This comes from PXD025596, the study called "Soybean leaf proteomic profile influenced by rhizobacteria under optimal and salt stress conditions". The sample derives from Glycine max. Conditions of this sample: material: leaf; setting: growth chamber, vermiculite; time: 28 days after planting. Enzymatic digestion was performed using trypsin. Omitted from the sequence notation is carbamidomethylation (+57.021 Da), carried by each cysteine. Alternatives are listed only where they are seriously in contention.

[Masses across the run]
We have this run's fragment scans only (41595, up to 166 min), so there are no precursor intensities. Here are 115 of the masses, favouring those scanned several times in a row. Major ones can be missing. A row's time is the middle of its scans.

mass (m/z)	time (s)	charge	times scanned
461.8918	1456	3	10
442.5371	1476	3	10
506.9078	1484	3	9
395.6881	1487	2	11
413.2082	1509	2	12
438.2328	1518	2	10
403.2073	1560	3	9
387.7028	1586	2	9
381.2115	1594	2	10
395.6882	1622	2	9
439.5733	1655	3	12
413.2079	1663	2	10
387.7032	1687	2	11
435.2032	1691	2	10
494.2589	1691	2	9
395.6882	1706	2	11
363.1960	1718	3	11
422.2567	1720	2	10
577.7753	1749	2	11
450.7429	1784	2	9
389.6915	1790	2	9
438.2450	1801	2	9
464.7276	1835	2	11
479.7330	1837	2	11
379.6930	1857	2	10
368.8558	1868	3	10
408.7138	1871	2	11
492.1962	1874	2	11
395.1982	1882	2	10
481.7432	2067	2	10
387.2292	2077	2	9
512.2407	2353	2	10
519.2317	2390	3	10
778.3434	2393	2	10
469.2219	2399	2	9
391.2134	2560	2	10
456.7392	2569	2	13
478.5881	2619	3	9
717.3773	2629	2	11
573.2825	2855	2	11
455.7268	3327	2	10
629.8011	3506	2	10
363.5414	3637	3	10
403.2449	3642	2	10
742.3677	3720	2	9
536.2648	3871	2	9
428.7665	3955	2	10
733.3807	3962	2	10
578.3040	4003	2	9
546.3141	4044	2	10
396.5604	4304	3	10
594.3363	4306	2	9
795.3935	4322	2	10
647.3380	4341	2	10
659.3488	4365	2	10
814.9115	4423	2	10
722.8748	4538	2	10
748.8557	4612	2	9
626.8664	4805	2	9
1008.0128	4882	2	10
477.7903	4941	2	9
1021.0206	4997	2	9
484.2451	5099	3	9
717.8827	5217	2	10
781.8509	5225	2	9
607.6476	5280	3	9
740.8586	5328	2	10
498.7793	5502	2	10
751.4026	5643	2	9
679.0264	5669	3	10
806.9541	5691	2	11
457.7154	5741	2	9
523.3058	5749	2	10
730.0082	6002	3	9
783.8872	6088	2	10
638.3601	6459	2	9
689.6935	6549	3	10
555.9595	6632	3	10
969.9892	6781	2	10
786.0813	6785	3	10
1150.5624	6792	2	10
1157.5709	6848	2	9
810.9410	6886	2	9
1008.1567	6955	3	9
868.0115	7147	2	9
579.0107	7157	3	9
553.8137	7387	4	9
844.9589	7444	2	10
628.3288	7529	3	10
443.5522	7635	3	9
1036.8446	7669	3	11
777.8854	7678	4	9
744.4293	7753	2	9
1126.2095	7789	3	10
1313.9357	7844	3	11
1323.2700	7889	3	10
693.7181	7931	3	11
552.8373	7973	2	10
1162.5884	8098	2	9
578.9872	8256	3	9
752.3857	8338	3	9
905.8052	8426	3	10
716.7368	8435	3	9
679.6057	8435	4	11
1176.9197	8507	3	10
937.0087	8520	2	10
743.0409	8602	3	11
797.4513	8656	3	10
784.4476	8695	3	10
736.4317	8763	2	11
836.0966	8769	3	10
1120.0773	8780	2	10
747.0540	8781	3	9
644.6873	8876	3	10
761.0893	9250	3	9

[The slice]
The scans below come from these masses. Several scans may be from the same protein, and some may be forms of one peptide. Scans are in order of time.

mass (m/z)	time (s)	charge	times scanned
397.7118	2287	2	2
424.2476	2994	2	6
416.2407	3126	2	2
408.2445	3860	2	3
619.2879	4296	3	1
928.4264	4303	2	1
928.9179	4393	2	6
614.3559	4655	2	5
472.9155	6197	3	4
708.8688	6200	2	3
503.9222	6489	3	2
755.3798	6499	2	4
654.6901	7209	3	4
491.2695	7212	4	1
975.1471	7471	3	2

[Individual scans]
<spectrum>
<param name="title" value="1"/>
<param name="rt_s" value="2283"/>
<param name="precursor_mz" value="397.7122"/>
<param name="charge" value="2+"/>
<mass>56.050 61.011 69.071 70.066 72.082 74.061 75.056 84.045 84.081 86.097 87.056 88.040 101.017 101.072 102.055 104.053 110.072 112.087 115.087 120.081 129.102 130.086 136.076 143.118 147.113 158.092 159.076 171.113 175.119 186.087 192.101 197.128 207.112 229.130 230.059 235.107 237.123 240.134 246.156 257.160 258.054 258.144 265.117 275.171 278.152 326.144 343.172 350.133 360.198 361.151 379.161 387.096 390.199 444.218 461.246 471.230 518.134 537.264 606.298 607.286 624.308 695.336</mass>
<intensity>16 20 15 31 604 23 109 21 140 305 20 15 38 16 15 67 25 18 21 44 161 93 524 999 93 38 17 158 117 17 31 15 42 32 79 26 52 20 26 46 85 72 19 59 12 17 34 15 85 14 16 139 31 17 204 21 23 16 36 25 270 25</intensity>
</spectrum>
Match: GIYTNAR
Estimated confidence: confident
Runners-up: -
From: a variant or close relative of Granule-bound starch synthase 1, chloroplastic/amyloplastic (LOC100817424, I1MKC8)
Peaks accounted for:
- 175.119: y1 +R
- 246.156: y2 +A
- 360.198: y3 +N
- 461.246: y4 +T
- 624.308: y5 +Y
- 171.113: b2 +GI
- 158.092: y1-NH3
- 229.130: y2-NH3
- 343.172: y3-NH3
- 444.218: y4-NH3
- 606.298: y5-H2O
- 607.286: y5-NH3
- 143.118: a2
- 186.087: internal NA
- 237.123: internal YT-CO
- 265.117: internal YT
- 361.151: internal YTN-H2O
- 379.161: internal YTN
- 74.061: Imm-T
- 86.097: Imm-L/I
- 87.056: Imm-N
- 112.087: Imm-R-NH3
- 136.076: Imm-Y

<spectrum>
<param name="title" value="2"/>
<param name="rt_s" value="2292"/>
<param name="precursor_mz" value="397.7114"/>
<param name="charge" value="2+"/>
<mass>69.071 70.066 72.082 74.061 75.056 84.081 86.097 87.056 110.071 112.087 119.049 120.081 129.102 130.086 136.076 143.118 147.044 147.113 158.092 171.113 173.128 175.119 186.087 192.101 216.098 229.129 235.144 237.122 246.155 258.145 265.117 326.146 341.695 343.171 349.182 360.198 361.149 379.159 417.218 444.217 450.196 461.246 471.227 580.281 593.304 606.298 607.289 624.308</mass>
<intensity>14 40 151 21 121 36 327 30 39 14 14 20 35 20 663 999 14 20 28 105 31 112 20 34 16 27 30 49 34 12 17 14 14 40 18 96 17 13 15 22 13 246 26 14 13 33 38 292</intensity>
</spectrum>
The same precursor as scan 1 and at about the same time. Shared peaks include that scan's b2, y1, y2, y3, y4 and y5.
Match: GIYTNAR
Estimated confidence: confident
Runners-up: -
From: a variant or close relative of Granule-bound starch synthase 1, chloroplastic/amyloplastic (LOC100817424, I1MKC8)
Peaks accounted for:
- 175.119: y1 +R
- 246.155: y2 +A
- 360.198: y3 +N
- 461.246: y4 +T
- 624.308: y5 +Y
- 171.113: b2 +GI
- 158.092: y1-NH3
- 229.129: y2-NH3
- 343.171: y3-NH3
- 444.217: y4-NH3
- 606.298: y5-H2O
- 607.289: y5-NH3
- 143.118: a2
- 186.087: internal NA
- 216.098: internal TN
- 237.122: internal YT-CO
- 265.117: internal YT
- 361.149: internal YTN-H2O
- 379.159: internal YTN
- 450.196: internal YTNA
- 74.061: Imm-T
- 86.097: Imm-L/I
- 87.056: Imm-N
- 112.087: Imm-R-NH3
- 136.076: Imm-Y

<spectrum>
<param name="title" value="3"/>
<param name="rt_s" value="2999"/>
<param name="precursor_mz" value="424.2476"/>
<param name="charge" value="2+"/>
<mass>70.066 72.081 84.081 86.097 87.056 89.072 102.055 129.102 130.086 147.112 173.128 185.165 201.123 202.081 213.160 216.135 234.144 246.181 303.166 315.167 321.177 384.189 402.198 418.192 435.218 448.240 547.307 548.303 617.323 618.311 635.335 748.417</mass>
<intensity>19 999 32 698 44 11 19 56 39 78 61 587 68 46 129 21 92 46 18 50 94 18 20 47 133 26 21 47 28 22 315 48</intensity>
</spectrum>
Match: VLSLNSSK
Estimated confidence: confident
Runners-up: -
From: Granule-bound starch synthase 1, chloroplastic/amyloplastic (LOC100817424, I1MKC8)
Peaks accounted for:
- 147.112: y1 +K
- 234.144: y2 +S
- 321.177: y3 +S
- 435.218: y4 +N
- 548.303: y5 +L
- 635.335: y6 +S
- 748.417: y7 +L
- 213.160: b2 +VL
- 129.102: y1-H2O
- 130.086: y1-NH3
- 216.135: y2-H2O
- 303.166: y3-H2O
- 418.192: y4-NH3
- 617.323: y6-H2O
- 618.311: y6-NH3
- 185.165: a2
- 173.128: internal LS-CO
- 201.123: internal LS
- 202.081: internal NS
- 315.167: internal SLN
- 402.198: internal SLNS
- 72.081: Imm-V
- 84.081: Imm-K-NH3
- 86.097: Imm-L/I
- 87.056: Imm-N

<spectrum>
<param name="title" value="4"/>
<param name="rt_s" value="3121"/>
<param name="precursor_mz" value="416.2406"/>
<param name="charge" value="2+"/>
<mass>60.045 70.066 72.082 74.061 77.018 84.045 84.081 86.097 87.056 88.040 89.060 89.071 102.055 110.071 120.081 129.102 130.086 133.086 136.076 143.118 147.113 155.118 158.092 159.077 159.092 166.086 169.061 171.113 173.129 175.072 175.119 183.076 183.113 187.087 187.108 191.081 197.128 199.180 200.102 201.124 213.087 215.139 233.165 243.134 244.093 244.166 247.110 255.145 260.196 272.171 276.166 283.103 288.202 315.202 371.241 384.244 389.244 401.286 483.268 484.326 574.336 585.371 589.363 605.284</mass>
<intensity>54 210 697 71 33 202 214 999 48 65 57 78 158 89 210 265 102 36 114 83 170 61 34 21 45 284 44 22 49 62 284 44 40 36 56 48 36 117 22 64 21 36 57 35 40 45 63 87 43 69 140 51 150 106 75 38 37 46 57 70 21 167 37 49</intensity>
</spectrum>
Match: VM(+15.99)TIVPR
Estimated confidence: confident
Runners-up: -
From: Granule-bound starch synthase 1, chloroplastic/amyloplastic (LOC100817424, I1MKC8)
Peaks accounted for:
- 175.119: y1 +R
- 272.171: y2 +P
- 371.241: y3 +V
- 484.326: y4 +I
- 585.371: y5 +T
- 247.110: b2 +VM(+15.99)
- 158.092: y1-NH3
- 255.145: y2-NH3
- 183.113: b2-CH4SO
- 384.244: p-CH4SO²⁺
- 197.128: internal VP
- 215.139: internal TI
- 70.066: Imm-P
- 72.082: Imm-V
- 74.061: Imm-T
- 86.097: Imm-L/I

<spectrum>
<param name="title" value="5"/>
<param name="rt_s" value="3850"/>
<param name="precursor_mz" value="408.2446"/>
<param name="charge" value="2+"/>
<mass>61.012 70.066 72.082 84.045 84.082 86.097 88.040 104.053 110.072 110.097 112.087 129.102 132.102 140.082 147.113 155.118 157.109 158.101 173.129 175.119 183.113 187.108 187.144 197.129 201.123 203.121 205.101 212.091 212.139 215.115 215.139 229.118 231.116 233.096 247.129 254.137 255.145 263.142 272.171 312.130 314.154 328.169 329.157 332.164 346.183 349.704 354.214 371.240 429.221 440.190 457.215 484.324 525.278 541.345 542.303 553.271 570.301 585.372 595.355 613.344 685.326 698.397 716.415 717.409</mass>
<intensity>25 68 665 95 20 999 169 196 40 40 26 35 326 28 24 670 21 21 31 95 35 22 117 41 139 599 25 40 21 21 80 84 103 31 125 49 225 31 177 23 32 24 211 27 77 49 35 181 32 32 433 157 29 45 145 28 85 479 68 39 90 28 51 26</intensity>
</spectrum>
Compared with scan 4, this peptide measures about 15.99 Da lighter. The peaks in common include scan 4's y1, y2, y3, y4 and y5. Shifted by that mass: scan 4's b2 to 231.116.
Match: VMTIVPR
Estimated confidence: confident
Runners-up: -
From: Granule-bound starch synthase 1, chloroplastic/amyloplastic (LOC100817424, I1MKC8)
Peaks accounted for:
- 175.119: y1 +R
- 272.171: y2 +P
- 371.240: y3 +V
- 484.324: y4 +I
- 585.372: y5 +T
- 716.415: y6 +M
- 231.116: b2 +VM
- 332.164: b3 +T
- 157.109: y1-H2O
- 255.145: y2-NH3
- 354.214: y3-NH3
- 698.397: y6-H2O
- 349.704: y6-H2O²⁺
- 314.154: b3-H2O
- 203.121: a2
- 187.144: internal TI-CO
- 197.129: internal VP
- 205.101: internal MT-CO
- 215.139: internal TI
- 233.096: internal MT
- 70.066: Imm-P
- 72.082: Imm-V
- 86.097: Imm-L/I
- 104.053: Imm-M
- 112.087: Imm-R-NH3
Probably mixed in: RGDQLDL, charge 2, m/z 408.71; its peaks: y1 132.102, y2 247.129, b3 329.157, b4 457.215, b5 570.301, b6 685.326

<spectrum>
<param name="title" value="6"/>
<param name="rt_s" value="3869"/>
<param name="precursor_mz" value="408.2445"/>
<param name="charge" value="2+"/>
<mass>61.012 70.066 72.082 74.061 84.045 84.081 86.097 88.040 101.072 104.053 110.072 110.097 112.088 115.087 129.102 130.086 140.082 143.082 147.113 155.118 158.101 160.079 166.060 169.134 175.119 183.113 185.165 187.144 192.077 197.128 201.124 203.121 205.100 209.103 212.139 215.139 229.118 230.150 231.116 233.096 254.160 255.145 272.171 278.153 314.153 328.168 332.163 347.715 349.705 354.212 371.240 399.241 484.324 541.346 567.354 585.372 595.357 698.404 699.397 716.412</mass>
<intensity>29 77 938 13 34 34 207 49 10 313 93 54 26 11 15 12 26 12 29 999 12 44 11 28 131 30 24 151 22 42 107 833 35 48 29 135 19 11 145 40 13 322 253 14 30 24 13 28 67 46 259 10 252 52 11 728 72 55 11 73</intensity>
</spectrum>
Same precursor as scan 5 and at about the same time. Shared peaks include that scan's b2, b3, y1, y2, y3, y4, y5 and y6.
Match: VMTIVPR
Estimated confidence: confident
Runners-up: -
From: Granule-bound starch synthase 1, chloroplastic/amyloplastic (LOC100817424, I1MKC8)
Peaks accounted for:
- 175.119: y1 +R
- 272.171: y2 +P
- 371.240: y3 +V
- 484.324: y4 +I
- 585.372: y5 +T
- 716.412: y6 +M
- 231.116: b2 +VM
- 332.163: b3 +T
- 254.160: y2-H2O
- 255.145: y2-NH3
- 354.212: y3-NH3
- 698.404: y6-H2O
- 349.705: y6-H2O²⁺
- 314.153: b3-H2O
- 203.121: a2
- 399.241: p-H2O²⁺
- 169.134: internal VP-CO
- 187.144: internal TI-CO
- 197.128: internal VP
- 205.100: internal MT-CO
- 215.139: internal TI
- 233.096: internal MT
- 70.066: Imm-P
- 72.082: Imm-V
- 74.061: Imm-T
- 86.097: Imm-L/I
- 104.053: Imm-M
- 112.088: Imm-R-NH3

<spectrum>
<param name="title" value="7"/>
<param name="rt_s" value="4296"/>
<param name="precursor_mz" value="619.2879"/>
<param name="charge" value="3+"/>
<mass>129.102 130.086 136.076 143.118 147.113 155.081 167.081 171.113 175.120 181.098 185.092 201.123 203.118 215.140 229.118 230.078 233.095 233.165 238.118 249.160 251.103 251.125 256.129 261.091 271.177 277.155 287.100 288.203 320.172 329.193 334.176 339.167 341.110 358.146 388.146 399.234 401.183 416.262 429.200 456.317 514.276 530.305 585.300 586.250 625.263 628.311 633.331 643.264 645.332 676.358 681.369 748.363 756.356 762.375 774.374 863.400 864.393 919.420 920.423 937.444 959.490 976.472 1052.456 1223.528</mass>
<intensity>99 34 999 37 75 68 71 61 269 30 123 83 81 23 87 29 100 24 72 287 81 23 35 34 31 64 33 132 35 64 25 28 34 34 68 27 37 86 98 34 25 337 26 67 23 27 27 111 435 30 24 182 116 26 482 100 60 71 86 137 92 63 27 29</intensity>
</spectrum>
Match: LYGPTTGNDYEDNQLR
Estimated confidence: confident
Runners-up: -
From: a variant or close relative of Granule-bound starch synthase 1, chloroplastic/amyloplastic (LOC100817424, I1MKC8)
Peaks accounted for:
- 175.120: y1 +R
- 288.203: y2 +L
- 416.262: y3 +Q
- 530.305: y4 +N
- 645.332: y5 +D
- 774.374: y6 +E
- 937.444: y7 +Y
- 1052.456: y8 +D
- 1223.528: y10 +GN
- 277.155: b2 +LY
- 334.176: b3 +G
- 633.331: b6 +PTT
- 919.420: b9 +GND
- 271.177: y2-NH3
- 399.234: y3-NH3
- 628.311: y5-NH3
- 756.356: y6-H2O
- 249.160: a2
- 155.081: internal GP
- 230.078: internal ND
- 238.118: internal GPT-H2O
- 256.129: internal GPT
- 287.100: internal GND
- 388.146: internal TGND
- 586.250: internal PTTGND
- 136.076: Imm-Y

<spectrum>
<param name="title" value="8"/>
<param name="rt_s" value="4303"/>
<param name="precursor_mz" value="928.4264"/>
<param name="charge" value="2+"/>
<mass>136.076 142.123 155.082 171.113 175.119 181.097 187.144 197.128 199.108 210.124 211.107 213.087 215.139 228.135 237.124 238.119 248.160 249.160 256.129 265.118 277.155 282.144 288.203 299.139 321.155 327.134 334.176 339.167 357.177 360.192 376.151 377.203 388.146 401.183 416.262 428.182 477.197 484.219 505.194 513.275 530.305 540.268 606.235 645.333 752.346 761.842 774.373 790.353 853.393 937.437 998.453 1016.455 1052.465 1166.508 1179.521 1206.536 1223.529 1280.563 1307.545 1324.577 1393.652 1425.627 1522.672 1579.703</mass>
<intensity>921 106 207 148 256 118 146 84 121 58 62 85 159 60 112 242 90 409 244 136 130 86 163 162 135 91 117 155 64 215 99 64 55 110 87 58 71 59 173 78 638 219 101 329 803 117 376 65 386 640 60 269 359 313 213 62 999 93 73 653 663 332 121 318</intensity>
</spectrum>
Same neutral mass as scan 7, at another charge and at about the same time. Shared peaks include scan 7's y2, y3, y4, y5, y6, y7, y8 and y10.
Match: LYGPTTGNDYEDNQLR
Estimated confidence: confident
Runners-up: -
From: a variant or close relative of Granule-bound starch synthase 1, chloroplastic/amyloplastic (LOC100817424, I1MKC8)
Peaks accounted for:
- 175.119: y1 +R
- 288.203: y2 +L
- 416.262: y3 +Q
- 530.305: y4 +N
- 645.333: y5 +D
- 774.373: y6 +E
- 937.437: y7 +Y
- 1052.465: y8 +D
- 1166.508: y9 +N
- 1223.529: y10 +G
- 1324.577: y11 +T
- 1425.627: y12 +T
- 1522.672: y13 +P
- 761.842: y13²⁺
- 1579.703: y14 +G
- 790.353: y14²⁺
- 277.155: b2 +LY
- 334.176: b3 +G
- 513.275: y4-NH3
- 1307.545: y11-NH3
- 249.160: a2
- 155.082: internal GP
- 171.113: internal PT-CO
- 181.097: internal PT-H2O
- 199.108: internal PT
- 238.119: internal GPT-H2O
- 256.129: internal GPT
- 357.177: internal GPTT
- 388.146: internal TGND
- 136.076: Imm-Y

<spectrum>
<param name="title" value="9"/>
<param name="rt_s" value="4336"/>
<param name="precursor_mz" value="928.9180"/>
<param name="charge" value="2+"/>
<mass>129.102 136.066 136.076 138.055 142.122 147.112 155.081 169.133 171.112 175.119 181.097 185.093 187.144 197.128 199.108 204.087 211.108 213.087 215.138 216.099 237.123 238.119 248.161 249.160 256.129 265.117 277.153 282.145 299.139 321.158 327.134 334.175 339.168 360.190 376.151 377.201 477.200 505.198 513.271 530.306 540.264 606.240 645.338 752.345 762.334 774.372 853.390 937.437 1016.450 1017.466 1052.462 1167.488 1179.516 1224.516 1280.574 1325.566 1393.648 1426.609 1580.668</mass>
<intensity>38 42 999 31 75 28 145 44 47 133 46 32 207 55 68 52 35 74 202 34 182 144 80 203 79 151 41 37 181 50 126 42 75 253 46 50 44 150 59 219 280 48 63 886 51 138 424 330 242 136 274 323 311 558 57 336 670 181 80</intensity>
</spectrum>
Match: LYGPTTGDDYEDNQLR
Estimated confidence: confident
Runners-up: -
From: Granule-bound starch synthase 1, chloroplastic/amyloplastic (LOC100817424, I1MKC8)
Peaks accounted for:
- 175.119: y1 +R
- 530.306: y4 +NQL
- 645.338: y5 +D
- 774.372: y6 +E
- 937.437: y7 +Y
- 1052.462: y8 +D
- 1167.488: y9 +D
- 1224.516: y10 +G
- 1325.566: y11 +T
- 1426.609: y12 +T
- 762.334: y13²⁺ +P
- 1580.668: y14 +G
- 277.153: b2 +LY
- 334.175: b3 +G
- 513.271: y4-NH3
- 249.160: a2
- 155.081: internal GP
- 171.112: internal PT-CO
- 181.097: internal PT-H2O
- 199.108: internal PT
- 238.119: internal GPT-H2O
- 256.129: internal GPT
- 136.076: Imm-Y

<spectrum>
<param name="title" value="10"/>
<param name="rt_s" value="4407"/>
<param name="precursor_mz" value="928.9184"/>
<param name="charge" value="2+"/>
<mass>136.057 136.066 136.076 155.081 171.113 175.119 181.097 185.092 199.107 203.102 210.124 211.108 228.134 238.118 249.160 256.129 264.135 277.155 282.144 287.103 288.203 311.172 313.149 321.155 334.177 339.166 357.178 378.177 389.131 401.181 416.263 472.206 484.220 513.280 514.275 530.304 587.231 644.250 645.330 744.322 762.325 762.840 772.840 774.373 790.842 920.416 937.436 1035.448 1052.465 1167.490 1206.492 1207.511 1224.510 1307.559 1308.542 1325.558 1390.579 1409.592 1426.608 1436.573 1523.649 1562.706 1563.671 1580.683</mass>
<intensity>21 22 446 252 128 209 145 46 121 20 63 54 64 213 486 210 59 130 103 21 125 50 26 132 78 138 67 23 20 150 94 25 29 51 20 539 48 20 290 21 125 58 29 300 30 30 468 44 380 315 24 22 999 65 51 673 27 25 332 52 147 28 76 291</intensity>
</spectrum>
The same precursor as scan 9. Shared peaks include that scan's y6, y7, y8, y9, y10, y11, y12 and y14.
Match: LYGPTTGDDYEDNQLR
Estimated confidence: confident
Runners-up: -
From: Granule-bound starch synthase 1, chloroplastic/amyloplastic (LOC100817424, I1MKC8)
Peaks accounted for:
- 175.119: y1 +R
- 288.203: y2 +L
- 416.263: y3 +Q
- 530.304: y4 +N
- 645.330: y5 +D
- 774.373: y6 +E
- 937.436: y7 +Y
- 1052.465: y8 +D
- 1167.490: y9 +D
- 1224.510: y10 +G
- 1325.558: y11 +T
- 1426.608: y12 +T
- 1523.649: y13 +P
- 1580.683: y14 +G
- 790.842: y14²⁺
- 277.155: b2 +LY
- 334.177: b3 +G
- 513.280: y4-NH3
- 1206.492: y10-H2O
- 1307.559: y11-H2O
- 1308.542: y11-NH3
- 1409.592: y12-NH3
- 249.160: a2
- 155.081: internal GP
- 171.113: internal PT-CO
- 181.097: internal PT-H2O
- 185.092: internal TT-H2O
- 199.107: internal PT
- 203.102: internal TT
- 238.118: internal GPT-H2O
- 256.129: internal GPT
- 357.178: internal GPTT
- 389.131: internal TGDD
- 472.206: internal PTTGD
- 587.231: internal PTTGDD
- 136.076: Imm-Y

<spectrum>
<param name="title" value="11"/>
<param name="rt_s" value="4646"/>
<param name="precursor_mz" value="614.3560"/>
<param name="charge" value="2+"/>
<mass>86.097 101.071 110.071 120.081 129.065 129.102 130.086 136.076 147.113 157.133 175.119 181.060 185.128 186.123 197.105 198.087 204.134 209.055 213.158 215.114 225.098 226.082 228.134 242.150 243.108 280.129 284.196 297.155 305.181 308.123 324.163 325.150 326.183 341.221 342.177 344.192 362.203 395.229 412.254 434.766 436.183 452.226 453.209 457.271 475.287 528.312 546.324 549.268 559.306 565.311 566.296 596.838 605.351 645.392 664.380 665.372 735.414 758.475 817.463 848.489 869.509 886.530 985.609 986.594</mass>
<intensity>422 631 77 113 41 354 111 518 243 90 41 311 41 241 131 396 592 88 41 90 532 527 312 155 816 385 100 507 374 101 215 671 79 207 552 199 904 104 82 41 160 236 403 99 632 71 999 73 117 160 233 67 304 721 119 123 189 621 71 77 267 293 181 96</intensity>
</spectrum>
Match: QNVQLVALGTGK
Estimated confidence: confident
Runners-up: -
From: a variant or close relative of Granule-bound starch synthase 1, chloroplastic/amyloplastic (LOC100817424, I1MKC8)
Peaks accounted for:
- 147.113: y1 +K
- 204.134: y2 +G
- 305.181: y3 +T
- 362.203: y4 +G
- 475.287: y5 +L
- 546.324: y6 +A
- 645.392: y7 +V
- 758.475: y8 +L
- 886.530: y9 +Q
- 985.609: y10 +V
- 243.108: b2 +QN
- 342.177: b3 +V
- 129.102: y1-H2O
- 130.086: y1-NH3
- 186.123: y2-H2O
- 344.192: y4-H2O
- 457.271: y5-H2O
- 528.312: y6-H2O
- 869.509: y9-NH3
- 434.766: y9-H2O²⁺
- 225.098: b2-H2O
- 226.082: b2-NH3
- 324.163: b3-H2O
- 325.150: b3-NH3
- 452.226: b4-H2O
- 453.209: b4-NH3
- 565.311: b5-H2O
- 566.296: b5-NH3
- 664.380: b6-H2O
- 735.414: b7-H2O
- 101.071: a1
- 215.114: a2
- 605.351: p-H2O²⁺
- 157.133: internal AL-CO
- 185.128: internal AL
- 213.158: internal LV
- 228.134: internal VQ
- 242.150: internal QL
- 284.196: internal LVA
- 341.221: internal VQL
- 412.254: internal QLVA
- 86.097: Imm-L/I

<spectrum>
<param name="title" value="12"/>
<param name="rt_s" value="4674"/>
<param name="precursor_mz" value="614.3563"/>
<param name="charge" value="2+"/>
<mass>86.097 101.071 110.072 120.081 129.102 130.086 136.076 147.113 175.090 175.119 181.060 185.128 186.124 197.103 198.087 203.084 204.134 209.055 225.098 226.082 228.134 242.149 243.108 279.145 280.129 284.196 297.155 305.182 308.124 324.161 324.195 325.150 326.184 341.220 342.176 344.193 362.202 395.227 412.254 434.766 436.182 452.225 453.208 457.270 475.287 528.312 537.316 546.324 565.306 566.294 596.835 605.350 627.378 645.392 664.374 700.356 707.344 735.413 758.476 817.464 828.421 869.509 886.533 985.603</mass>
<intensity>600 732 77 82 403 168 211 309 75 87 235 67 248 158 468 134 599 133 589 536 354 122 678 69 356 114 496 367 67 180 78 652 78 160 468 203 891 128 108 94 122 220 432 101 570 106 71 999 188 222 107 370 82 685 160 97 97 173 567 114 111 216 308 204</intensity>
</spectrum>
The same precursor as scan 11 and at about the same time. The peaks in common include that scan's y3, y4, y5, y6, y7, y8, y9 and y10.
Match: QNVQLVALGTGK
Estimated confidence: confident
Runners-up: -
From: a variant or close relative of Granule-bound starch synthase 1, chloroplastic/amyloplastic (LOC100817424, I1MKC8)
Peaks accounted for:
- 147.113: y1 +K
- 204.134: y2 +G
- 305.182: y3 +T
- 362.202: y4 +G
- 475.287: y5 +L
- 546.324: y6 +A
- 645.392: y7 +V
- 758.476: y8 +L
- 886.533: y9 +Q
- 985.603: y10 +V
- 243.108: b2 +QN
- 342.176: b3 +V
- 129.102: y1-H2O
- 130.086: y1-NH3
- 186.124: y2-H2O
- 344.193: y4-H2O
- 528.312: y6-H2O
- 627.378: y7-H2O
- 869.509: y9-NH3
- 434.766: y9-H2O²⁺
- 225.098: b2-H2O
- 226.082: b2-NH3
- 325.150: b3-NH3
- 452.225: b4-H2O
- 453.208: b4-NH3
- 565.306: b5-H2O
- 566.294: b5-NH3
- 664.374: b6-H2O
- 735.413: b7-H2O
- 101.071: a1
- 605.350: p-H2O²⁺
- 185.128: internal AL
- 228.134: internal VQ
- 242.149: internal QL
- 284.196: internal LVA
- 341.220: internal VQL
- 412.254: internal QLVA
- 86.097: Imm-L/I

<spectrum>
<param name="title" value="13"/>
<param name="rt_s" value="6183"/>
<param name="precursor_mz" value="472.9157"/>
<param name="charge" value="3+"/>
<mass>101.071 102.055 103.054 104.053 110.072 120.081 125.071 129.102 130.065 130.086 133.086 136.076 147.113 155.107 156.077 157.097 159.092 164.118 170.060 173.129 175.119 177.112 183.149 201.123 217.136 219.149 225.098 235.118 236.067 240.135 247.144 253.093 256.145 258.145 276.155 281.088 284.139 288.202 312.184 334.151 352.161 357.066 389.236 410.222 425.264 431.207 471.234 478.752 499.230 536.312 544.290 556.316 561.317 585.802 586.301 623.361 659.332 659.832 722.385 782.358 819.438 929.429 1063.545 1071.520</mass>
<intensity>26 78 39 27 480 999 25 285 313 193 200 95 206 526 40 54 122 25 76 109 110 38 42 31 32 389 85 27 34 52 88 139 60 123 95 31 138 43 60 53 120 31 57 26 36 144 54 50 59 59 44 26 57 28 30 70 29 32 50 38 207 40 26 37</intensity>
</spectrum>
Match: VFVDHPWFLEK
Estimated confidence: confident
Runners-up: -
From: Granule-bound starch synthase 1, chloroplastic/amyloplastic (LOC100817424, I1MKC8)
Peaks accounted for:
- 147.113: y1 +K
- 276.155: y2 +E
- 389.236: y3 +L
- 536.312: y4 +F
- 722.385: y5 +W
- 819.438: y6 +P
- 410.222: y6²⁺
- 478.752: y7²⁺ +H
- 1071.520: y8 +D
- 585.802: y9²⁺ +V
- 659.332: y10²⁺ +F
- 247.144: b2 +VF
- 129.102: y1-H2O
- 130.086: y1-NH3
- 258.145: y2-H2O
- 219.149: a2
- 225.098: internal DH-CO
- 235.118: internal HP
- 253.093: internal DH
- 256.145: internal PW-CO
- 284.139: internal PW
- 352.161: internal VDH
- 431.207: internal PWF
- 499.230: internal FVDH
- 544.290: internal PWFL
- 102.055: Imm-E
- 110.072: Imm-H
- 120.081: Imm-F
- 159.092: Imm-W
- 586.301: y9²⁺ 13C
- 659.832: y10²⁺ 13C

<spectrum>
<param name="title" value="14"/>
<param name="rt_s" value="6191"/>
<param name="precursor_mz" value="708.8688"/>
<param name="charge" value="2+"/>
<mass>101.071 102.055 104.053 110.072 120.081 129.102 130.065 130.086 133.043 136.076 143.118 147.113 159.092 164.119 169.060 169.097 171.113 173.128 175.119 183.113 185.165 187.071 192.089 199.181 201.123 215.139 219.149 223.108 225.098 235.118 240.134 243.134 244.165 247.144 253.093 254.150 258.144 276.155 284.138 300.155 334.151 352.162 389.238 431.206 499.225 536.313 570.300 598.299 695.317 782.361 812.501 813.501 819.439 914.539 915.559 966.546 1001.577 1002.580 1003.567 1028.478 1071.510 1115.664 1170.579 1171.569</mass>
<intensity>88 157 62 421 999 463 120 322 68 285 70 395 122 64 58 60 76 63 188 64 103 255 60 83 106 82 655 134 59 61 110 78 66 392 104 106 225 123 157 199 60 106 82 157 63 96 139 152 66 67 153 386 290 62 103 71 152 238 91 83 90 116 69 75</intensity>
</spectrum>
The same neutral mass as scan 13, in a different charge state and at about the same time. Shared peaks include scan 13's b2, y1, y2, y3, y4, y6 and y8.
Match: VFVDHPWFLEK
Estimated confidence: confident
Runners-up: -
From: Granule-bound starch synthase 1, chloroplastic/amyloplastic (LOC100817424, I1MKC8)
Peaks accounted for:
- 147.113: y1 +K
- 276.155: y2 +E
- 389.238: y3 +L
- 536.313: y4 +F
- 819.439: y6 +PW
- 1071.510: y8 +DH
- 1170.579: y9 +V
- 247.144: b2 +VF
- 598.299: b5 +VDH
- 129.102: y1-H2O
- 130.086: y1-NH3
- 258.144: y2-H2O
- 219.149: a2
- 570.300: a5
- 215.139: internal LE-CO
- 225.098: internal DH-CO
- 235.118: internal HP
- 243.134: internal LE
- 253.093: internal DH
- 284.138: internal PW
- 352.162: internal VDH
- 431.206: internal PWF
- 102.055: Imm-E
- 110.072: Imm-H
- 120.081: Imm-F
- 159.092: Imm-W

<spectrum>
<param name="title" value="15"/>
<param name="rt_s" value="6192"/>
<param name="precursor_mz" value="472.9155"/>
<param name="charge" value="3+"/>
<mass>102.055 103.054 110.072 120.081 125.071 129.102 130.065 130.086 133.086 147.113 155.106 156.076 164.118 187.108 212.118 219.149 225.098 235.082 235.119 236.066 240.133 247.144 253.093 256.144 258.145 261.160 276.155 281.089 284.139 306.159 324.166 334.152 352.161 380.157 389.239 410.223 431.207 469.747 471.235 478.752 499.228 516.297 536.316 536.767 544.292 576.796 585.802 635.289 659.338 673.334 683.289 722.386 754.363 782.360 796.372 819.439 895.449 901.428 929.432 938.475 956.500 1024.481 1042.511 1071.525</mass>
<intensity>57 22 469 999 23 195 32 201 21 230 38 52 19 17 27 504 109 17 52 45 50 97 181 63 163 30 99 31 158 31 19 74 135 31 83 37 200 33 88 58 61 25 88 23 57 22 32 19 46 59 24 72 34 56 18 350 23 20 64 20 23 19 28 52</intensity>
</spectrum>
Same precursor as scan 13 and at about the same time. Shared peaks include that scan's y3, y5, y6, y6²⁺, y7²⁺, y8, y9²⁺ and y10²⁺.
Match: VFVDHPWFLEK
Estimated confidence: confident
Runners-up: -
From: Granule-bound starch synthase 1, chloroplastic/amyloplastic (LOC100817424, I1MKC8)
Peaks accounted for:
- 147.113: y1 +K
- 276.155: y2 +E
- 389.239: y3 +L
- 722.386: y5 +WF
- 819.439: y6 +P
- 410.223: y6²⁺
- 956.500: y7 +H
- 478.752: y7²⁺
- 1071.525: y8 +D
- 585.802: y9²⁺ +V
- 659.338: y10²⁺ +F
- 247.144: b2 +VF
- 129.102: y1-H2O
- 130.086: y1-NH3
- 258.145: y2-H2O
- 469.747: y7-H2O²⁺
- 576.796: y9-H2O²⁺
- 219.149: a2
- 225.098: internal DH-CO
- 235.119: internal HP
- 253.093: internal DH
- 256.144: internal PW-CO
- 261.160: internal FL
- 284.139: internal PW
- 306.159: internal WF-CO
- 334.152: internal WF
- 352.161: internal VDH
- 431.207: internal PWF
- 499.228: internal FVDH
- 544.292: internal PWFL
- 673.334: internal PWFLE
- 102.055: Imm-E
- 110.072: Imm-H
- 120.081: Imm-F

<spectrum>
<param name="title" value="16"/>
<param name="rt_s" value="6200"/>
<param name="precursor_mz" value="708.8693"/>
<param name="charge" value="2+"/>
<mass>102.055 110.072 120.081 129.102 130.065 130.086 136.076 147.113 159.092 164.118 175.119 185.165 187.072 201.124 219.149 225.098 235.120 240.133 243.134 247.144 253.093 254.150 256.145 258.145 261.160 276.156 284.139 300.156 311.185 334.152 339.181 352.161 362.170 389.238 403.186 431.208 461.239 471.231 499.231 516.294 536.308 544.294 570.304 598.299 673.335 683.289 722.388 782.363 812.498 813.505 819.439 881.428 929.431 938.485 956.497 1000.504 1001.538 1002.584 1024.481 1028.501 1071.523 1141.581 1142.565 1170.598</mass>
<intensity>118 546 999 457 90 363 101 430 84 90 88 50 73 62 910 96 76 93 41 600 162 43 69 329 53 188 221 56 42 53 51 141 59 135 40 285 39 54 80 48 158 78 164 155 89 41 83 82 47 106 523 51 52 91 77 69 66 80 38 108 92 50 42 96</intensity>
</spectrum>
The same neutral mass as scan 15, in a different charge state and at about the same time. Recurring here: that scan's b2, y1, y2, y3, y5, y6, y7 and y8.
Match: VFVDHPWFLEK
Estimated confidence: confident
Runners-up: -
From: Granule-bound starch synthase 1, chloroplastic/amyloplastic (LOC100817424, I1MKC8)
Peaks accounted for:
- 147.113: y1 +K
- 276.156: y2 +E
- 389.238: y3 +L
- 536.308: y4 +F
- 722.388: y5 +W
- 819.439: y6 +P
- 956.497: y7 +H
- 1071.523: y8 +D
- 1170.598: y9 +V
- 247.144: b2 +VF
- 461.239: b4 +VD
- 598.299: b5 +H
- 881.428: b7 +PW
- 1028.501: b8 +F
- 1141.581: b9 +L
- 129.102: y1-H2O
- 130.086: y1-NH3
- 258.145: y2-H2O
- 938.485: y7-H2O
- 219.149: a2
- 570.304: a5
- 1000.504: a8
- 225.098: internal DH-CO
- 235.120: internal HP
- 243.134: internal LE
- 253.093: internal DH
- 256.145: internal PW-CO
- 261.160: internal FL
- 284.139: internal PW
- 334.152: internal WF
- 352.161: internal VDH
- 362.170: internal FVD
- 431.208: internal PWF
- 499.231: internal FVDH
- 544.294: internal PWFL
- 673.335: internal PWFLE
- 102.055: Imm-E
- 110.072: Imm-H
- 120.081: Imm-F
- 159.092: Imm-W

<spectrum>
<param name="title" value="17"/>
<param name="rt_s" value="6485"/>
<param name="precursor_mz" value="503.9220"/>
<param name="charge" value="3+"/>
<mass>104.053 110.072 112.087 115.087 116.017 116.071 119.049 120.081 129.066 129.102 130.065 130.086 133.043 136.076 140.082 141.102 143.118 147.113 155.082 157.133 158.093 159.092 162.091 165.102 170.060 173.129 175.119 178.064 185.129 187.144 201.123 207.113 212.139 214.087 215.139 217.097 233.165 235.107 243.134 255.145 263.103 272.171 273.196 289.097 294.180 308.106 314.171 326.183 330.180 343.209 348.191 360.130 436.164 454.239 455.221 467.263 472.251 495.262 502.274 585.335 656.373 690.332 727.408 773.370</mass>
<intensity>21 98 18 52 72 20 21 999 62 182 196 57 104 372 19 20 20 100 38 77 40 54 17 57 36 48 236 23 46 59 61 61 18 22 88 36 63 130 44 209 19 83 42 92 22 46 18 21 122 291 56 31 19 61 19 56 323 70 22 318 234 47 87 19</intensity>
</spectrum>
Match: FSLFCQAALEAPR
Estimated confidence: confident
Runners-up: -
From: Granule-bound starch synthase 1, chloroplastic/amyloplastic (LOC100817424, I1MKC8)
Peaks accounted for:
- 175.119: y1 +R
- 272.171: y2 +P
- 343.209: y3 +A
- 472.251: y4 +E
- 585.335: y5 +L
- 656.373: y6 +A
- 727.408: y7 +A
- 235.107: b2 +FS
- 348.191: b3 +L
- 495.262: b4 +F
- 158.093: y1-NH3
- 255.145: y2-NH3
- 326.183: y3-NH3
- 454.239: y4-H2O
- 455.221: y4-NH3
- 217.097: b2-H2O
- 330.180: b3-H2O
- 207.113: a2
- 467.263: a4
- 157.133: internal AL-CO
- 173.129: internal SL-CO
- 185.129: internal AL
- 201.123: internal SL
- 215.139: internal LE-CO
- 243.134: internal LE
- 289.097: internal CQ
- 308.106: internal FC
- 314.171: internal ALE
- 360.130: internal CQA
- 436.164: internal FCQ
- 112.087: Imm-R-NH3
- 120.081: Imm-F
- 133.043: Imm-C(cam)

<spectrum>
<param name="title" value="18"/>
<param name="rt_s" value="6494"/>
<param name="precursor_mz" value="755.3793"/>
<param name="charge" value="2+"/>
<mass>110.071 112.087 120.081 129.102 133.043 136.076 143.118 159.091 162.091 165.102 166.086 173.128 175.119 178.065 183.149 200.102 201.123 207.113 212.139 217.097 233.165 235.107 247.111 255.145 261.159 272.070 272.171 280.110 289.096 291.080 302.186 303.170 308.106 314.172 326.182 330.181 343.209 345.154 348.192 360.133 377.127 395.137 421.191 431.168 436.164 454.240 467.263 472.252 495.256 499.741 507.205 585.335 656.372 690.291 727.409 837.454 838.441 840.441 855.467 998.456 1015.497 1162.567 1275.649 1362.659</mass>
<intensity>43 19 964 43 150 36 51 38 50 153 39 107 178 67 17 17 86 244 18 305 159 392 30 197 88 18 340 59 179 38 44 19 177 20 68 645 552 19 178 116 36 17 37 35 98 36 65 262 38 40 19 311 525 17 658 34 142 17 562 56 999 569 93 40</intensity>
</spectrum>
The same neutral mass as scan 17, at another charge and at about the same time. The peaks in common include that scan's b4, y1, y2, y3, y4, y5, y6 and y7.
Match: FSLFCQAALEAPR
Estimated confidence: confident
Runners-up: -
From: Granule-bound starch synthase 1, chloroplastic/amyloplastic (LOC100817424, I1MKC8)
Peaks accounted for:
- 175.119: y1 +R
- 272.171: y2 +P
- 343.209: y3 +A
- 472.252: y4 +E
- 585.335: y5 +L
- 656.372: y6 +A
- 727.409: y7 +A
- 855.467: y8 +Q
- 1015.497: y9 +C
- 1162.567: y10 +F
- 1275.649: y11 +L
- 235.107: b2 +FS
- 348.192: b3 +L
- 495.256: b4 +F
- 255.145: y2-NH3
- 326.182: y3-NH3
- 454.240: y4-H2O
- 837.454: y8-H2O
- 838.441: y8-NH3
- 499.741: y9-NH3²⁺
- 217.097: b2-H2O
- 330.181: b3-H2O
- 207.113: a2
- 467.263: a4
- 173.128: internal SL-CO
- 200.102: internal QA
- 201.123: internal SL
- 233.165: internal LF-CO
- 261.159: internal LF
- 280.110: internal FC-CO
- 289.096: internal CQ
- 308.106: internal FC
- 314.172: internal ALE
- 360.133: internal CQA
- 421.191: internal LFC
- 431.168: internal CQAA
- 436.164: internal FCQ
- 507.205: internal FCQA
- 112.087: Imm-R-NH3
- 120.081: Imm-F
- 133.043: Imm-C(cam)

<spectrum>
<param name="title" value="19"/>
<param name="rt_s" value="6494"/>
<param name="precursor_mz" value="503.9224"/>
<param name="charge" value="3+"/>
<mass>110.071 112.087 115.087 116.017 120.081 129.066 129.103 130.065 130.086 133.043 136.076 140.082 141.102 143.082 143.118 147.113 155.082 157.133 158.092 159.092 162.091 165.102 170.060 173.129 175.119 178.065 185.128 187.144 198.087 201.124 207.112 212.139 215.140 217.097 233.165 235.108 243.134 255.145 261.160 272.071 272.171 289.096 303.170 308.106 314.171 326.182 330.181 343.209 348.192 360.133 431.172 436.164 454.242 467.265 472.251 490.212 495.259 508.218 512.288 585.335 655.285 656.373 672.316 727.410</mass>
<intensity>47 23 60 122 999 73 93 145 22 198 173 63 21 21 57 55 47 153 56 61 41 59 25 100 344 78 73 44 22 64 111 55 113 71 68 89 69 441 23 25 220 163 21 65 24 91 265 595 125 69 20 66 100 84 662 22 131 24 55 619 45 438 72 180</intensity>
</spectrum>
The same precursor as scan 17 and at about the same time. The peaks in common include scan 17's b4, y1, y2, y3, y4, y5, y6 and y7.
Match: FSLFCQAALEAPR
Estimated confidence: confident
Runners-up: -
From: Granule-bound starch synthase 1, chloroplastic/amyloplastic (LOC100817424, I1MKC8)
Peaks accounted for:
- 175.119: y1 +R
- 272.171: y2 +P
- 343.209: y3 +A
- 472.251: y4 +E
- 585.335: y5 +L
- 656.373: y6 +A
- 727.410: y7 +A
- 235.108: b2 +FS
- 348.192: b3 +L
- 495.259: b4 +F
- 655.285: b5 +C
- 158.092: y1-NH3
- 255.145: y2-NH3
- 326.182: y3-NH3
- 454.242: y4-H2O
- 217.097: b2-H2O
- 330.181: b3-H2O
- 207.112: a2
- 467.265: a4
- 115.087: internal AA-CO
- 143.082: internal AA
- 157.133: internal AL-CO
- 173.129: internal SL-CO
- 185.128: internal AL
- 201.124: internal SL
- 215.140: internal LE-CO
- 233.165: internal LF-CO
- 243.134: internal LE
- 261.160: internal LF
- 289.096: internal CQ
- 308.106: internal FC
- 314.171: internal ALE
- 360.133: internal CQA
- 431.172: internal CQAA
- 436.164: internal FCQ
- 508.218: internal SLFC
- 112.087: Imm-R-NH3
- 120.081: Imm-F
- 133.043: Imm-C(cam)

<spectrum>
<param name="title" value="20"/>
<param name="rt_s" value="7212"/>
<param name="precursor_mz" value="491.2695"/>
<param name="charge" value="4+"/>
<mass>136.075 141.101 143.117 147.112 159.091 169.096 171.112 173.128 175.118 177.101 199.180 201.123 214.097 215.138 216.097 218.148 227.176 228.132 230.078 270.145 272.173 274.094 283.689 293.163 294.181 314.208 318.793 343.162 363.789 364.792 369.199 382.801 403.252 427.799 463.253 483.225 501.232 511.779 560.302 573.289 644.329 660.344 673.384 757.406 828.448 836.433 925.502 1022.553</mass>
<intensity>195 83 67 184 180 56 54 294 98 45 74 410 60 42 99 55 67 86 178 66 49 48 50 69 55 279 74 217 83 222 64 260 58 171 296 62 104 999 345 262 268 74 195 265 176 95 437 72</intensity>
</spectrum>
Match: TGGLGDVLGGLPPALAGFGHR
Estimated confidence: confident
Runners-up: -
From: Granule-bound starch synthase 1, chloroplastic/amyloplastic (LOC100817424, I1MKC8)
Peaks accounted for:
- 175.118: y1 +R
- 369.199: y3 +GH
- 573.289: y5 +GF
- 644.329: y6 +A
- 757.406: y7 +L
- 828.448: y8 +A
- 925.502: y9 +P
- 463.253: y9²⁺
- 1022.553: y10 +P
- 511.779: y10²⁺
- 216.097: b3 +TGG
- 501.232: b6 +LGD
- 483.225: b6-H2O
- 141.101: internal PA-CO
- 143.117: internal GL-CO
- 169.096: internal PA
- 171.112: internal GL
- 228.132: internal GGL
- 343.162: internal GLGD

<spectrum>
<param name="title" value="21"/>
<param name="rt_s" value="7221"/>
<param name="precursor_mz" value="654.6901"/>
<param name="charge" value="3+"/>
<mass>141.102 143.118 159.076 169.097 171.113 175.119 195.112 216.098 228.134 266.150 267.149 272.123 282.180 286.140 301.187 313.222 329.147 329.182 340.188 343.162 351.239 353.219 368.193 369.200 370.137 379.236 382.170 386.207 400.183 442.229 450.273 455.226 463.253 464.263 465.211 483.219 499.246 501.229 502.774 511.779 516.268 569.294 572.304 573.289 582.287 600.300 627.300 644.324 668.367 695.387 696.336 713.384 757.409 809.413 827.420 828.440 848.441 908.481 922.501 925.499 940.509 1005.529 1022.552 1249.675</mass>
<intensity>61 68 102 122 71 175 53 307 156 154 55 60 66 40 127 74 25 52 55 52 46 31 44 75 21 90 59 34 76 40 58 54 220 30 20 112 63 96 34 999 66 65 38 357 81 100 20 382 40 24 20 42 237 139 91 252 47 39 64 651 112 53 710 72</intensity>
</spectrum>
The same neutral mass as scan 20, in a different charge state and at about the same time. Recurring here: that scan's y5, y6, y7, y8, y9, y9²⁺, y10 and y10²⁺.
Match: TGGLGDVLGGLPPALAGFGHR
Estimated confidence: confident
Runners-up: -
From: Granule-bound starch synthase 1, chloroplastic/amyloplastic (LOC100817424, I1MKC8)
Peaks accounted for:
- 175.119: y1 +R
- 369.200: y3 +GH
- 516.268: y4 +F
- 573.289: y5 +G
- 644.324: y6 +A
- 757.409: y7 +L
- 828.440: y8 +A
- 925.499: y9 +P
- 463.253: y9²⁺
- 1022.552: y10 +P
- 511.779: y10²⁺
- 1249.675: y13 +GGL
- 159.076: b2 +TG
- 216.098: b3 +G
- 329.182: b4 +L
- 386.207: b5 +G
- 501.229: b6 +D
- 600.300: b7 +V
- 713.384: b8 +L
- 827.420: b10 +GG
- 940.509: b11 +L
- 499.246: y4-NH3
- 627.300: y6-NH3
- 908.481: y9-NH3
- 1005.529: y10-NH3
- 368.193: b5-H2O
- 483.219: b6-H2O
- 582.287: b7-H2O
- 809.413: b10-H2O
- 922.501: b11-H2O
- 301.187: a4
- 572.304: a7
- 141.102: internal PA-CO
- 143.118: internal GL-CO
- 169.097: internal PA
- 171.113: internal GL
- 195.112: internal PP
- 228.134: internal GGL
- 266.150: internal PPA
- 272.123: internal GDV
- 282.180: internal PAL
- 286.140: internal LGD
- 343.162: internal GLGD
- 353.219: internal PALA
- 379.236: internal LPPA
- 450.273: internal PPALA

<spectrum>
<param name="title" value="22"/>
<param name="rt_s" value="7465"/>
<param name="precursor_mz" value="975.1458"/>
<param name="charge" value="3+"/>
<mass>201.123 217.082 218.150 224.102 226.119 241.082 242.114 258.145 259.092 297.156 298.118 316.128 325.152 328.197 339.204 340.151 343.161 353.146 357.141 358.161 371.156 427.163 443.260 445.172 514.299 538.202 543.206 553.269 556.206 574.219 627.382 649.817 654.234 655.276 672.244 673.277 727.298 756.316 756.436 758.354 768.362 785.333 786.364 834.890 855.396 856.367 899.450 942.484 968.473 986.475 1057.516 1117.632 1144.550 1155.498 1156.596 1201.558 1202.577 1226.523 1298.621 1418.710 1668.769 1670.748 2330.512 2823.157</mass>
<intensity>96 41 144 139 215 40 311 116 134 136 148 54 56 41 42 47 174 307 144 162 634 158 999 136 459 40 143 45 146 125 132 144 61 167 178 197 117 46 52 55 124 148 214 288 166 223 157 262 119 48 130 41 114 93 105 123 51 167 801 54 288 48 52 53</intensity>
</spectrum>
Match: EWEEVLLSLGVPGSEPGSDGEEIAPQAK
Estimated confidence: confident
Runners-up: -
From: a variant or close relative of Granule-bound starch synthase 1, chloroplastic/amyloplastic (LOC100817424, I1MKC8)
Peaks accounted for:
- 218.150: y2 +AK
- 443.260: y4 +PQ
- 514.299: y5 +A
- 627.382: y6 +I
- 756.436: y7 +E
- 942.484: y9 +GE
- 1057.516: y10 +D
- 1144.550: y11 +S
- 1201.558: y12 +G
- 1298.621: y13 +P
- 649.817: y13²⁺
- 1668.769: y17
- 834.890: y17²⁺
- 316.128: b2 +EW
- 445.172: b3 +E
- 574.219: b4 +E
- 673.277: b5 +V
- 786.364: b6 +L
- 899.450: b7 +L
- 986.475: b8 +S
- 1156.596: b10 +LG
- 201.123: y2-NH3
- 328.197: y3-H2O
- 298.118: b2-H2O
- 427.163: b3-H2O
- 556.206: b4-H2O
- 655.276: b5-H2O
- 768.362: b6-H2O
- 968.473: b8-H2O
- 217.082: internal SE
- 224.102: internal PGS-H2O
- 226.119: internal PQ
- 241.082: internal EE-H2O
- 242.114: internal PGS
- 258.145: internal SLG
- 259.092: internal EE
- 297.156: internal APQ
- 340.151: internal EEV-H2O
- 357.141: internal PGSD
- 358.161: internal EEV
- 371.156: internal PGSE
- 543.206: internal PGSDGE

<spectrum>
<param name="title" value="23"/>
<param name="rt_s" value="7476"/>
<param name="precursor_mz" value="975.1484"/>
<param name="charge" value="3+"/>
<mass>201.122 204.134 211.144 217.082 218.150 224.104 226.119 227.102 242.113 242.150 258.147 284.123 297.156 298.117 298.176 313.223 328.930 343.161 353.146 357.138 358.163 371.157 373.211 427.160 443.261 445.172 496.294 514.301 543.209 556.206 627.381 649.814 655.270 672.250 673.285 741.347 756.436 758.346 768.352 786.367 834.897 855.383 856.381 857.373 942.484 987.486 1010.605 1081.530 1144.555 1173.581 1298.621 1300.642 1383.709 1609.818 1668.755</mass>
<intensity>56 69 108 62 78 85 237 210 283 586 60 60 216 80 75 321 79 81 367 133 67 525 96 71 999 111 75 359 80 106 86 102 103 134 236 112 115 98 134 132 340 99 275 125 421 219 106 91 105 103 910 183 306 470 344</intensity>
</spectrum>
The same precursor as scan 22 and at about the same time. Shared peaks include scan 22's y6, y7, y9, y11, y13, y13²⁺, y17 and y17²⁺.
Match: EWEEVLLSLGVPGSEPGSDGEEIAPQAK
Estimated confidence: probable
Runners-up: -
From: a variant or close relative of Granule-bound starch synthase 1, chloroplastic/amyloplastic (LOC100817424, I1MKC8)
Peaks accounted for:
- 218.150: y2 +AK
- 443.261: y4 +PQ
- 514.301: y5 +A
- 627.381: y6 +I
- 756.436: y7 +E
- 942.484: y9 +GE
- 1144.555: y11 +SD
- 1298.621: y13 +PG
- 649.814: y13²⁺
- 1668.755: y17
- 834.897: y17²⁺
- 445.172: b3 +EWE
- 673.285: b5 +EV
- 786.367: b6 +L
- 201.122: y2-NH3
- 298.117: b2-H2O
- 427.160: b3-H2O
- 556.206: b4-H2O
- 655.270: b5-H2O
- 768.352: b6-H2O
- 217.082: internal SE
- 224.104: internal PGS-H2O
- 226.119: internal PQ
- 227.102: internal EP
- 242.113: internal PGS
- 258.147: internal SLG
- 284.123: internal EPG
- 297.156: internal APQ
- 357.138: internal PGSD
- 358.163: internal EEV
- 371.157: internal PGSE

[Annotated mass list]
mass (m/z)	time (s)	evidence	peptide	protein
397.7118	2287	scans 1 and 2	GIYTNAR	a variant or close relative of Granule-bound starch synthase 1, chloroplastic/amyloplastic (I1MKC8)
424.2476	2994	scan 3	VLSLNSSK	Granule-bound starch synthase 1, chloroplastic/amyloplastic (I1MKC8)
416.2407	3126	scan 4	VM(+15.99)TIVPR	Granule-bound starch synthase 1, chloroplastic/amyloplastic (I1MKC8)
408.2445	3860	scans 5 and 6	VMTIVPR	Granule-bound starch synthase 1, chloroplastic/amyloplastic (I1MKC8)
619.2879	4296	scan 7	LYGPTTGNDYEDNQLR	a variant or close relative of Granule-bound starch synthase 1, chloroplastic/amyloplastic (I1MKC8)
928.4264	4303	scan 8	LYGPTTGNDYEDNQLR	a variant or close relative of Granule-bound starch synthase 1, chloroplastic/amyloplastic (I1MKC8)
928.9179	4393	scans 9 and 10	LYGPTTGDDYEDNQLR	Granule-bound starch synthase 1, chloroplastic/amyloplastic (I1MKC8)
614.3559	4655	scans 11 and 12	QNVQLVALGTGK	a variant or close relative of Granule-bound starch synthase 1, chloroplastic/amyloplastic (I1MKC8)
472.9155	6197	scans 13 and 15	VFVDHPWFLEK	Granule-bound starch synthase 1, chloroplastic/amyloplastic (I1MKC8)
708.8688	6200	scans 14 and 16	VFVDHPWFLEK	Granule-bound starch synthase 1, chloroplastic/amyloplastic (I1MKC8)
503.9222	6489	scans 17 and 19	FSLFCQAALEAPR	Granule-bound starch synthase 1, chloroplastic/amyloplastic (I1MKC8)
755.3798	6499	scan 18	FSLFCQAALEAPR	Granule-bound starch synthase 1, chloroplastic/amyloplastic (I1MKC8)
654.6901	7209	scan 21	TGGLGDVLGGLPPALAGFGHR	Granule-bound starch synthase 1, chloroplastic/amyloplastic (I1MKC8)
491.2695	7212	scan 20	TGGLGDVLGGLPPALAGFGHR	Granule-bound starch synthase 1, chloroplastic/amyloplastic (I1MKC8)
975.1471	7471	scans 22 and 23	EWEEVLLSLGVPGSEPGSDGEEIAPQAK	a variant or close relative of Granule-bound starch synthase 1, chloroplastic/amyloplastic (I1MKC8)

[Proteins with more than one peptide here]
- Scans 1, 2, 3, 4, 5, 6, 7, 8, 9, 10, 11, 12, 13, 14, 15, 16, 17, 18, 19, 20, 21, 22 and 23: 10 peptides of Granule-bound starch synthase 1, chloroplastic/amyloplastic (LOC100817424, I1MKC8) or of its close relatives.